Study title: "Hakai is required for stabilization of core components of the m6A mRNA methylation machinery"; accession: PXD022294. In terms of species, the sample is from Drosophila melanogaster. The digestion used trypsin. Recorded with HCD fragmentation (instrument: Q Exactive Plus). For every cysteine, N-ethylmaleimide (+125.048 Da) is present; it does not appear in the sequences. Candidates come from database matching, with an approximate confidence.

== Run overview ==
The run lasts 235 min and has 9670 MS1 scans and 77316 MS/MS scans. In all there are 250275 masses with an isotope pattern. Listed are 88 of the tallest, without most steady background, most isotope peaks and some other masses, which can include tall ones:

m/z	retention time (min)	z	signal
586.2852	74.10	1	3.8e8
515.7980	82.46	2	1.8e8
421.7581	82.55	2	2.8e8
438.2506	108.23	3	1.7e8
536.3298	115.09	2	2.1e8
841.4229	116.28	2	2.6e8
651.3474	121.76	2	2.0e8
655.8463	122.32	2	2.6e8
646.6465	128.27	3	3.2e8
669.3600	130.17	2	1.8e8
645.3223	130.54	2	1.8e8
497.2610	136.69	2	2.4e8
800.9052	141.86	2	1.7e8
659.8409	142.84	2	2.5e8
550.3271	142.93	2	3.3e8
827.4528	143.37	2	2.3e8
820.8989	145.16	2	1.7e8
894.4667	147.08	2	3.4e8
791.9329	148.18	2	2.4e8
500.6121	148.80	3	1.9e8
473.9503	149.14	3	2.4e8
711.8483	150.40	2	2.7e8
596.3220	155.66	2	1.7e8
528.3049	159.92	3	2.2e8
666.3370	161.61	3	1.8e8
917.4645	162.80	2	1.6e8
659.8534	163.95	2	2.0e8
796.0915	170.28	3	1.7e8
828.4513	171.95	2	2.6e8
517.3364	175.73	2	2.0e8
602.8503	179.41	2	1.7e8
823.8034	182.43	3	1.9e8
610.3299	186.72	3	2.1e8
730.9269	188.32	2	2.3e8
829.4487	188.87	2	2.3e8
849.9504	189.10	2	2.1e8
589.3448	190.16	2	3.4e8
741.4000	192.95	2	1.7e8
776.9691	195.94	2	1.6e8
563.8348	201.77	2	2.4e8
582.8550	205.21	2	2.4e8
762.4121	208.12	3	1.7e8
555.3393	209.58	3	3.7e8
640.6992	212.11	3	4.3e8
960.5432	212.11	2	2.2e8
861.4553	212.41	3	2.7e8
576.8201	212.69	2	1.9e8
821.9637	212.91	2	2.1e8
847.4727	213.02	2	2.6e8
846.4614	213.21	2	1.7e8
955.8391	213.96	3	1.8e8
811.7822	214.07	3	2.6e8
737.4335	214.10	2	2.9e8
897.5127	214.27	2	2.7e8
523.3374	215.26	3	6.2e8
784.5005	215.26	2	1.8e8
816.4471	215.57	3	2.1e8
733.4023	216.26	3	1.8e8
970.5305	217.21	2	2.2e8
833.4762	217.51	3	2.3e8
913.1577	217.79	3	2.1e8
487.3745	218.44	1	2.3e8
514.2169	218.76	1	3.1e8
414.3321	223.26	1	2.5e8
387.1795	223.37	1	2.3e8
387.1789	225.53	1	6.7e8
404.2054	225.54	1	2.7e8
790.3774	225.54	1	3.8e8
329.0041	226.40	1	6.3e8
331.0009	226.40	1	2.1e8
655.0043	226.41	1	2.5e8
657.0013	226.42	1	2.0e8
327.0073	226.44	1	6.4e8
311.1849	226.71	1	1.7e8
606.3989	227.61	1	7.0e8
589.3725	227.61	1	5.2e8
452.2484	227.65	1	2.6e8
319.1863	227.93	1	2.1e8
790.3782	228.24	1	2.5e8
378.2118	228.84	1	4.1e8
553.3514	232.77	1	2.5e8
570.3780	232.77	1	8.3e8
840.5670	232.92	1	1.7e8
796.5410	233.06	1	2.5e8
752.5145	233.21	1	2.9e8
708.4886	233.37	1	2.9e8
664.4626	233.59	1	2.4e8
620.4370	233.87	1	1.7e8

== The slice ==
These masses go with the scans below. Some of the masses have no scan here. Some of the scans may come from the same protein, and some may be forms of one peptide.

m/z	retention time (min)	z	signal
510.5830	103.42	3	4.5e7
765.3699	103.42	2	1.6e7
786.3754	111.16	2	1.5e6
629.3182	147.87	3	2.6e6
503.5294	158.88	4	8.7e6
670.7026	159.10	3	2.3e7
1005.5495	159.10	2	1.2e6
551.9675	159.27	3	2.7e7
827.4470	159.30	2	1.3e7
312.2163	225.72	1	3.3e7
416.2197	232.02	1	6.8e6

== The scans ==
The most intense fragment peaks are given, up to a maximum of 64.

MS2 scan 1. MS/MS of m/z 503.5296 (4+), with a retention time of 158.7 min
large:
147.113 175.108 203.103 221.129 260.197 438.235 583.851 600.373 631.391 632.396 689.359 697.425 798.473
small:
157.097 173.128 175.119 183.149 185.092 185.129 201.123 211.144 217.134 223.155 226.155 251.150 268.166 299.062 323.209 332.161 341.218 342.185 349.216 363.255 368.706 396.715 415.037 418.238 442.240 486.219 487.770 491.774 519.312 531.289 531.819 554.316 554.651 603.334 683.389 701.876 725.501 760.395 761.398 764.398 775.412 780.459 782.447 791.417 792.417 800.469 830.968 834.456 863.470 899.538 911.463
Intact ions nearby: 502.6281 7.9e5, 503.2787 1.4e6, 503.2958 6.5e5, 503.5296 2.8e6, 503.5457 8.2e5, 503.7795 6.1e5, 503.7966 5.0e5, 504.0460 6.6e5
Likeliest peptide: TTFPFKDYIVTPPKDLK as its M+1 isotope
Match confidence: high
From: Adipocyte plasma membrane-associated protein Hemomucin (Hmu, Q9VB46)
Labelled peaks:
- y_1, 147.113
- y_2, 260.197
- y_5, 600.373
- y_6, 697.425
- y_6++, 349.216
- y_7, 798.473
- y_13++, 782.447
- y_14++, 830.968
- y_14+++, 554.316
- y_15+++, 603.334
- b_2, 203.103
- y_7-H2O, 780.459
- b_2-H2O, 185.092
- b_3-H2O, 332.161
- a_2, 175.108
- internal-PPK, 323.209
- internal-PPKD, 438.235
- internal-PFKDYI, 764.398
- y_14+++ M+1, 554.651

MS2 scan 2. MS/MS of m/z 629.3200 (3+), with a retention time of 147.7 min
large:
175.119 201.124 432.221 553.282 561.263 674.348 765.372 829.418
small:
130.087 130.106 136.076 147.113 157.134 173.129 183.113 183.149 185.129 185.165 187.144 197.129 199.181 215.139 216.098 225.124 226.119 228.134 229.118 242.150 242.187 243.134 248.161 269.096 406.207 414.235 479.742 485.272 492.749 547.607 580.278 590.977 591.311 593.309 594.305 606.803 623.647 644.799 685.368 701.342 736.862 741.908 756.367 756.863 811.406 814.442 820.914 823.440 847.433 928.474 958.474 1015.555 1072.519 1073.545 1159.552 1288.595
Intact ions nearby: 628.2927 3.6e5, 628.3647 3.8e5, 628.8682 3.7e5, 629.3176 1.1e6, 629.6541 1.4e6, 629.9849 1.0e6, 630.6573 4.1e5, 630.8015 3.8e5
Likeliest peptide: DLKGALESNFHLEGAER
Match confidence: high
From: Adipocyte plasma membrane-associated protein Hemomucin (Hmu, Q9VB46)
Labelled peaks:
- y_1, 175.119
- y_4, 432.221
- y_5, 561.263
- y_6, 674.348
- y_7, 811.406
- y_7++, 406.207
- y_8, 958.474
- y_8++, 479.742
- y_9, 1072.519
- y_10, 1159.552
- y_10++, 580.278
- y_11, 1288.595
- y_11++, 644.799
- y_12++, 701.342
- y_13++, 736.862
- y_14++, 765.372
- y_15++, 829.418
- y_15+++, 553.282
- y_16+++, 590.977
- b_2, 229.118
- b_4, 414.235
- b_5, 485.272
- b_9, 928.474
- b_11++, 606.803
- y_14-NH3++, 756.863
- a_2, 201.124
- prec-NH3+++, 623.647
- internal-AL-CO, 157.134
- internal-AL, 185.129
- internal-LE-CO, 215.139
- internal-LE-H2O, 225.124
- internal-GAL, 242.150
- internal-LK, 242.187
- internal-LE, 243.134
- y_16+++ M+1, 591.311

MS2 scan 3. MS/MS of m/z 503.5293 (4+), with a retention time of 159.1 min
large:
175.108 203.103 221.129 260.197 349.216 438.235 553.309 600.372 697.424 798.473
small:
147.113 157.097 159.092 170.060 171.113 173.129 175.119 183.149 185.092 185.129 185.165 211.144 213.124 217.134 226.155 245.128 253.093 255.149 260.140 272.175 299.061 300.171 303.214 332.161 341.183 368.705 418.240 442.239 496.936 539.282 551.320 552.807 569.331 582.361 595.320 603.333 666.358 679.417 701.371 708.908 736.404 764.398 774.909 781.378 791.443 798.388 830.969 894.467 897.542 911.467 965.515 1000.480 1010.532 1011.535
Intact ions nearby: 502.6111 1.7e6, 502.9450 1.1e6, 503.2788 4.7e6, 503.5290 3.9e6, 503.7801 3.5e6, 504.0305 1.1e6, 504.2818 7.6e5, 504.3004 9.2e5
Likeliest peptide: TTFPFKDYIVTPPKDLK as its M+1 isotope
Match confidence: high
From: Adipocyte plasma membrane-associated protein Hemomucin (Hmu, Q9VB46)
Labelled peaks:
- y_1, 147.113
- y_2, 260.197
- y_5, 600.372
- y_6, 697.424
- y_6++, 349.216
- y_7, 798.473
- y_8, 897.542
- y_12++, 708.908
- y_14++, 830.969
- y_15+++, 603.333
- b_2, 203.103
- b_8, 1000.480
- y_5-H2O, 582.361
- y_6-H2O, 679.417
- b_2-H2O, 185.092
- b_3-H2O, 332.161
- a_2, 175.108
- internal-FP-CO, 217.134
- internal-PK, 226.155
- internal-FP, 245.128
- internal-PKD, 341.183
- internal-PPKD, 438.235
- internal-PPKDL, 551.320
- internal-PFKDYI, 764.398

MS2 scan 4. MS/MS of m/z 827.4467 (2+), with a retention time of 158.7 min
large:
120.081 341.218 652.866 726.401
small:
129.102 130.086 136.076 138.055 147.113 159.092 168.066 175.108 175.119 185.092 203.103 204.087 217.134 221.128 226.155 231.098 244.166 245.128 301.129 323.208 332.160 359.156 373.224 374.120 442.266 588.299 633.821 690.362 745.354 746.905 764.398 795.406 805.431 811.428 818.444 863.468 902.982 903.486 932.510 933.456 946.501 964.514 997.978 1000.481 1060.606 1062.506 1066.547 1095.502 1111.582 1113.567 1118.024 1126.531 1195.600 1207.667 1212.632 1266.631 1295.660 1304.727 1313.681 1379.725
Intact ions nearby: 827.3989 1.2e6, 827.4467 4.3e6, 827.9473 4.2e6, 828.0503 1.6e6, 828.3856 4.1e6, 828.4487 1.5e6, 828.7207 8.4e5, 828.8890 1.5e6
Likeliest peptide: TTFPFKDYIVTPPK
Match confidence: high
From: Adipocyte plasma membrane-associated protein Hemomucin (Hmu, Q9VB46)
Labelled peaks:
- y_1, 147.113
- y_2, 244.166
- y_3, 341.218
- y_4, 442.266
- y_8, 932.510
- y_9, 1060.606
- y_10, 1207.667
- y_11, 1304.727
- y_11++, 652.866
- y_12++, 726.401
- b_2, 203.103
- b_8, 1000.481
- b_9, 1113.567
- b_10, 1212.632
- b_11, 1313.681
- y_1-H2O, 129.102
- y_1-NH3, 130.086
- y_2-H2O, 226.155
- y_3-H2O, 323.208
- b_2-H2O, 185.092
- b_3-H2O, 332.160
- b_10-NH3, 1195.600
- b_11-H2O, 1295.660
- a_2, 175.108
- prec-H2O++, 818.444
- internal-FP-CO, 217.134
- internal-FP, 245.128
- internal-PFK, 373.224
- internal-PFKDYI, 764.398
- immonium F, 120.081
- immonium Y, 136.076

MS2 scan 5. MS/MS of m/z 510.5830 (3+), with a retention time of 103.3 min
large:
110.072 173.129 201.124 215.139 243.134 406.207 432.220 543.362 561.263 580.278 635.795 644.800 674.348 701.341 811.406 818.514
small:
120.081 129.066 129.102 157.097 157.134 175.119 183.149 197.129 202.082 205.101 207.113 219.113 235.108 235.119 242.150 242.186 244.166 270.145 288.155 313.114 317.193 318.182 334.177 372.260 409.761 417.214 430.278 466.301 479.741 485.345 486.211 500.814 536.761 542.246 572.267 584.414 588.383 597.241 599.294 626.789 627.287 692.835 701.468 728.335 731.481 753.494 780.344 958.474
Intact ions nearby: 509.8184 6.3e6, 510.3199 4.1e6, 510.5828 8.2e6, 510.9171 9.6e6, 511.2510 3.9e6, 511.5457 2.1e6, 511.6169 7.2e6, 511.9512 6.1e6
Compared with scan 2, this peptide measures about 356.21 Da lighter. Recurring here: scan 2's y_6, y_7, y_7++, y_8, y_8++, y_10++, y_11++ and y_12++. Shifted by that mass: scan 2's b_5 to 129.066 (b_2 here), b_9 to 572.267 (b_6 here).
Likeliest peptide: GALESNFHLEGAER
Match confidence: high
From: Adipocyte plasma membrane-associated protein Hemomucin (Hmu, Q9VB46)
Labelled peaks:
- y_1, 175.119
- y_4, 432.220
- y_5, 561.263
- y_6, 674.348
- y_7, 811.406
- y_7++, 406.207
- y_8, 958.474
- y_8++, 479.741
- y_9++, 536.761
- y_10++, 580.278
- y_11++, 644.800
- y_12++, 701.341
- b_2, 129.066
- b_3, 242.150
- b_6, 572.267
- y_11-H2O++, 635.795
- y_12-NH3++, 692.835
- internal-SN, 202.082
- internal-LE-CO, 215.139
- internal-LE, 243.134
- internal-SNFH, 486.211
- immonium H, 110.072
- immonium F, 120.081
Likely interfering peptide: SLSFVIKPK (2+, m/z 509.82): b_2 201.124, y_2 244.166, b_3 288.155, y_3 372.260, y_4 485.345, y_5 584.414, y_6 731.481, y_7 818.514

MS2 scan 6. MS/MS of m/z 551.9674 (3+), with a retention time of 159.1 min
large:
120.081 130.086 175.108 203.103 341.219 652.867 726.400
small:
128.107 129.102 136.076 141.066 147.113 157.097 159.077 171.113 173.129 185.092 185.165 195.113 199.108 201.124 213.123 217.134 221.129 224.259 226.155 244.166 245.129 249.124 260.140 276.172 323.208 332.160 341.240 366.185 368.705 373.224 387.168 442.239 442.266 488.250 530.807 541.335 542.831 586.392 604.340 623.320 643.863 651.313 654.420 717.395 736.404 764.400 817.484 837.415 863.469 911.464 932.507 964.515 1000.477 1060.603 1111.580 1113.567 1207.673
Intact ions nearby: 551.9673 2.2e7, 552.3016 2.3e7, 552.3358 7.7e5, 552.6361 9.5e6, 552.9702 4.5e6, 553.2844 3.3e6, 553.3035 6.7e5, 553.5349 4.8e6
Same neutral mass as scan 4, at another charge and at about the same time. Shared peaks include scan 4's y_2, y_3, y_4, y_8, y_9, y_10, y_11++ and y_12++.
Likeliest peptide: TTFPFKDYIVTPPK
Match confidence: high
From: Adipocyte plasma membrane-associated protein Hemomucin (Hmu, Q9VB46)
Labelled peaks:
- y_1, 147.113
- y_2, 244.166
- y_3, 341.219
- y_3++, 171.113
- y_4, 442.266
- y_5, 541.335
- y_6, 654.420
- y_7, 817.484
- y_8, 932.507
- y_9, 1060.603
- y_9++, 530.807
- y_10, 1207.673
- y_10++, 604.340
- y_11++, 652.867
- y_12++, 726.400
- b_2, 203.103
- b_7, 837.415
- b_8, 1000.477
- b_9, 1113.567
- y_1-H2O, 129.102
- y_1-NH3, 130.086
- y_2-H2O, 226.155
- y_3-H2O, 323.208
- y_4-NH3++, 213.123
- y_11-H2O++, 643.863
- y_12-H2O++, 717.395
- b_2-H2O, 185.092
- b_3-H2O, 332.160
- a_2, 175.108
- internal-VT-CO, 173.129
- internal-PP, 195.113
- internal-TP, 199.108
- internal-VT, 201.124
- internal-FP-CO, 217.134
- internal-TF-CO, 221.129
- internal-FP, 245.129
- internal-TF, 249.124
- internal-FK, 276.172
- internal-PFK, 373.224
- internal-PFKD, 488.250
- internal-PFKDY, 651.313
- internal-PFKDYI, 764.400
- immonium F, 120.081
- immonium Y, 136.076

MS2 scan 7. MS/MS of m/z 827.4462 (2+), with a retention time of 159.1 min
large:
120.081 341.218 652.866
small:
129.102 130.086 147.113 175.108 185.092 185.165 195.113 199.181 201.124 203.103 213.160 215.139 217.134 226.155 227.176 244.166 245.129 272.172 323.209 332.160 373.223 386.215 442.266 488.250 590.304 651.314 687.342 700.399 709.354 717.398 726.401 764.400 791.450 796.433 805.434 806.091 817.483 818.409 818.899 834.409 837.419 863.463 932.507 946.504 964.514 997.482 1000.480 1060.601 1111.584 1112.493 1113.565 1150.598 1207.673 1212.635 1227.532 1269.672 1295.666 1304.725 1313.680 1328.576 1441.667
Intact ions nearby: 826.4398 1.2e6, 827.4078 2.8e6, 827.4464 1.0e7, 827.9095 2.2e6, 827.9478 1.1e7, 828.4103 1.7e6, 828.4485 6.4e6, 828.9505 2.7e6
Same precursor as scan 4 and at about the same time. The peaks in common include scan 4's y_3, y_4, y_8, y_9, y_10, y_11, y_11++ and y_12++.
Likeliest peptide: TTFPFKDYIVTPPK
Match confidence: high
From: Adipocyte plasma membrane-associated protein Hemomucin (Hmu, Q9VB46)
Labelled peaks:
- y_1, 147.113
- y_2, 244.166
- y_3, 341.218
- y_4, 442.266
- y_7, 817.483
- y_8, 932.507
- y_9, 1060.601
- y_10, 1207.673
- y_11, 1304.725
- y_11++, 652.866
- y_12++, 726.401
- b_2, 203.103
- b_7, 837.419
- b_8, 1000.480
- b_9, 1113.565
- b_10, 1212.635
- b_11, 1313.680
- y_1-H2O, 129.102
- y_1-NH3, 130.086
- y_2-H2O, 226.155
- y_3-H2O, 323.209
- y_12-H2O++, 717.398
- b_2-H2O, 185.092
- b_3-H2O, 332.160
- b_11-H2O, 1295.666
- a_2, 175.108
- internal-IV-CO, 185.165
- internal-PP, 195.113
- internal-VT, 201.124
- internal-IV, 213.160
- internal-FP-CO, 217.134
- internal-FP, 245.129
- internal-PFK, 373.223
- internal-PFKD, 488.250
- internal-PFKDY, 651.314
- internal-PFKDYI, 764.400
- immonium F, 120.081

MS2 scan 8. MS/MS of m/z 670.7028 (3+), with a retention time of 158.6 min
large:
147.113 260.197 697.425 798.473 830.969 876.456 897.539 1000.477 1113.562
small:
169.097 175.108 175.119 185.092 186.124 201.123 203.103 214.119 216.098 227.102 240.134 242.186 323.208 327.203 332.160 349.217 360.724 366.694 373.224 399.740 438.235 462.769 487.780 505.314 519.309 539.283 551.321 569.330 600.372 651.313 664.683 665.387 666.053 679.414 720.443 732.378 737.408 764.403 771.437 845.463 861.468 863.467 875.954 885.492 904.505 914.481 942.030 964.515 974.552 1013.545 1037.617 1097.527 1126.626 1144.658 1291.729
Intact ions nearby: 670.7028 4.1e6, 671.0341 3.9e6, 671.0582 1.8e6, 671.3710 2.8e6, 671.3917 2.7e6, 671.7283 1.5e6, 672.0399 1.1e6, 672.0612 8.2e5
Compared with scan 6, the neutral mass is about 356.21 Da heavier. Recurring here: scan 6's b_2, b_8, b_9 and y_1. Moved by the same mass, divided by the ion's charge: scan 6's y_2 to 600.372 (y_5 here), y_3 to 697.425 (y_6 here), y_3++ to 349.217 (y_6++ here), y_4 to 798.473 (y_7 here), y_5 to 897.539 (y_8 here).
Likeliest peptide: TTFPFKDYIVTPPKDLK
Match confidence: high
From: Adipocyte plasma membrane-associated protein Hemomucin (Hmu, Q9VB46)
Labelled peaks:
- y_1, 147.113
- y_2, 260.197
- y_5, 600.372
- y_6, 697.425
- y_6++, 349.217
- y_7, 798.473
- y_7++, 399.740
- y_8, 897.539
- y_14++, 830.969
- y_15++, 904.505
- b_2, 203.103
- b_8, 1000.477
- b_9, 1113.562
- b_15++, 875.954
- y_6-H2O, 679.414
- b_2-H2O, 185.092
- b_3-H2O, 332.160
- a_2, 175.108
- internal-VT, 201.123
- internal-PPK, 323.208
- internal-PFK, 373.224
- internal-PPKD, 438.235
- internal-PPKDL, 551.321
- internal-PFKDY, 651.313
- internal-PFKDYI, 764.403
- b_15++ M+1, 876.456
Likely interfering peptide: KIVEHLFGLLEQESIKK (3+, m/z 671.06): b_2 242.186, b_6 720.443, y_7 861.468, y_8 974.552, b_9 1037.617, y_10 1144.658, y_11 1291.729

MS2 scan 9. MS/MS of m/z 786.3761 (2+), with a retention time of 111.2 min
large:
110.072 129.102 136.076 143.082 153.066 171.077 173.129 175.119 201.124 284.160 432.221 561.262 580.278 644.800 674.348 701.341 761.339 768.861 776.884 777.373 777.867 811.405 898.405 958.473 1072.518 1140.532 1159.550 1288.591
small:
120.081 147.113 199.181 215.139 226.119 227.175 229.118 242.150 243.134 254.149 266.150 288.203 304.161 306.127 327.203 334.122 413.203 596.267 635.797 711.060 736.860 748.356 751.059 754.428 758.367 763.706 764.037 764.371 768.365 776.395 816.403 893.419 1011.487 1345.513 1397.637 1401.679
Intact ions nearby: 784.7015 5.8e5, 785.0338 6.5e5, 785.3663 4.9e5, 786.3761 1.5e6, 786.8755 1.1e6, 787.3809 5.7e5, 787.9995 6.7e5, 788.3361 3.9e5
Against scan 5, the neutral mass is about 42.01 Da heavier. The peaks in common include that scan's y_4, y_5, y_6, y_7, y_8, y_10++, y_11++ and y_12++. Shifted by that mass: that scan's b_2 to 171.077, b_3 to 284.160.
Likeliest peptide: (+42.01)-GALESNFHLEGAER
Match confidence: fairly high
From: Adipocyte plasma membrane-associated protein Hemomucin (Hmu, Q9VB46)
Labelled peaks:
- y_1, 175.119
- y_2, 304.161
- y_4, 432.221
- y_5, 561.262
- y_6, 674.348
- y_7, 811.405
- y_8, 958.473
- y_9, 1072.518
- y_10, 1159.550
- y_10++, 580.278
- y_11, 1288.591
- y_11++, 644.800
- y_12, 1401.679
- y_12++, 701.341
- y_13++, 736.860
- b_2, 171.077
- b_3, 284.160
- b_4, 413.203
- b_8, 898.405
- b_9, 1011.487
- b_10, 1140.532
- b_13, 1397.637
- y_11-H2O++, 635.797
- b_2-H2O, 153.066
- b_3-H2O, 266.150
- b_6-H2O, 596.267
- a_2, 143.082
- prec-H2O++, 777.373
- prec-NH3++, 777.867
- internal-LE-CO, 215.139
- internal-LE, 243.134
- immonium H, 110.072
- immonium F, 120.081

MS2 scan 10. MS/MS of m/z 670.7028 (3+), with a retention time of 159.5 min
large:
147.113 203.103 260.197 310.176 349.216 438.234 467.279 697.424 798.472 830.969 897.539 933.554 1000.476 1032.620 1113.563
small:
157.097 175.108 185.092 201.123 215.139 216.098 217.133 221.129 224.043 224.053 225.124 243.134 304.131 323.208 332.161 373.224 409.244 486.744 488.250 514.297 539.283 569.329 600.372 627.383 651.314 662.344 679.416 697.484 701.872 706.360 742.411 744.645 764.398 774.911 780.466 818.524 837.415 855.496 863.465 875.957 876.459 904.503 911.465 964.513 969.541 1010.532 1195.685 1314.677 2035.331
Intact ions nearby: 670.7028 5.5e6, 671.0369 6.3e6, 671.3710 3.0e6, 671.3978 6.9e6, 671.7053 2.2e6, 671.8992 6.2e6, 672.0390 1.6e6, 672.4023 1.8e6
The same precursor as scan 8. The peaks in common include scan 8's y_2, y_5, y_6, y_6++, y_7, y_8, y_14++ and y_15++.
Likeliest peptide: TTFPFKDYIVTPPKDLK
Match confidence: high
From: Adipocyte plasma membrane-associated protein Hemomucin (Hmu, Q9VB46)
Labelled peaks:
- y_1, 147.113
- y_2, 260.197
- y_5, 600.372
- y_6, 697.424
- y_6++, 349.216
- y_7, 798.472
- y_8, 897.539
- y_14++, 830.969
- y_15++, 904.503
- b_2, 203.103
- b_7, 837.415
- b_8, 1000.476
- b_9, 1113.563
- b_15++, 875.957
- y_6-H2O, 679.416
- y_7-H2O, 780.466
- b_2-H2O, 185.092
- b_3-H2O, 332.161
- a_2, 175.108
- internal-VT, 201.123
- internal-PPK, 323.208
- internal-PFK, 373.224
- internal-PPKD, 438.234
- internal-PFKD, 488.250
- internal-PFKDY, 651.314
- internal-PFKDYI, 764.398
- b_15++ M+1, 876.459

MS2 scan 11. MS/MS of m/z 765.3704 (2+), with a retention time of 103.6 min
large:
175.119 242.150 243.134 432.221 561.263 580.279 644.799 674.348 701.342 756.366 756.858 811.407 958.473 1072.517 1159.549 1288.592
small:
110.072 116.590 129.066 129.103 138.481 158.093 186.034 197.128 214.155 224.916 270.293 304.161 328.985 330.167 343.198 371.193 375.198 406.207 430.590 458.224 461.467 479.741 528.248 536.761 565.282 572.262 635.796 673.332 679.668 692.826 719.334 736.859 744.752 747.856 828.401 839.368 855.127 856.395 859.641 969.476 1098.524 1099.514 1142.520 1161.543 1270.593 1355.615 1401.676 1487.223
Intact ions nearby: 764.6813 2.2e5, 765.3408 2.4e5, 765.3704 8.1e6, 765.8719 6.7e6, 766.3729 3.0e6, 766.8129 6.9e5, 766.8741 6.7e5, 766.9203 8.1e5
The same neutral mass as scan 5, at another charge and at about the same time. Recurring here: that scan's y_7, y_7++, y_8, y_8++, y_9++, y_10++, y_11++ and y_12++.
Likeliest peptide: GALESNFHLEGAER
Match confidence: high
From: Adipocyte plasma membrane-associated protein Hemomucin (Hmu, Q9VB46)
Labelled peaks:
- y_1, 175.119
- y_2, 304.161
- y_3, 375.198
- y_4, 432.221
- y_5, 561.263
- y_6, 674.348
- y_7, 811.407
- y_7++, 406.207
- y_8, 958.473
- y_8++, 479.741
- y_9, 1072.517
- y_9++, 536.761
- y_10, 1159.549
- y_10++, 580.279
- y_11, 1288.592
- y_11++, 644.799
- y_12, 1401.676
- y_12++, 701.342
- y_13++, 736.859
- b_2, 129.066
- b_3, 242.150
- b_4, 371.193
- b_5, 458.224
- b_6, 572.262
- b_7, 719.334
- b_8, 856.395
- b_9, 969.476
- b_10, 1098.524
- b_13, 1355.615
- y_1-NH3, 158.093
- y_9-NH3++, 528.248
- y_10-NH3, 1142.520
- y_11-H2O++, 635.796
- y_12-NH3++, 692.826
- b_8-NH3, 839.368
- a_3, 214.155
- a_4, 343.198
- a_8, 828.401
- prec-H2O++, 756.366
- prec-NH3++, 756.858
- internal-LE, 243.134
- internal-LES, 330.167
- immonium H, 110.072

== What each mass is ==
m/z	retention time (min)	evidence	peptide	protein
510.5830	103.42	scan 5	GALESNFHLEGAER	Hmu
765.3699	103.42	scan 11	GALESNFHLEGAER	Hmu
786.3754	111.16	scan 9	(+42.01)-GALESNFHLEGAER	Hmu
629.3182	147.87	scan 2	DLKGALESNFHLEGAER	Hmu
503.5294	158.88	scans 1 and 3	TTFPFKDYIVTPPKDLK as its M+1 isotope	Hmu
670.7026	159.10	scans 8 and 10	TTFPFKDYIVTPPKDLK	Hmu
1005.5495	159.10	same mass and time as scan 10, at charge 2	TTFPFKDYIVTPPKDLK	Hmu
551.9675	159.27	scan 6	TTFPFKDYIVTPPK	Hmu
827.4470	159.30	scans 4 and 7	TTFPFKDYIVTPPK	Hmu
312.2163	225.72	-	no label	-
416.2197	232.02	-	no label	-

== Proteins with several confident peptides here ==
- Scans 1, 2, 3, 4, 5, 6, 7, 8, 9, 10 and 11: 4 peptides of Adipocyte plasma membrane-associated protein Hemomucin (Hmu, Q9VB46). These scans cover residues 31-61 of its 579 residues.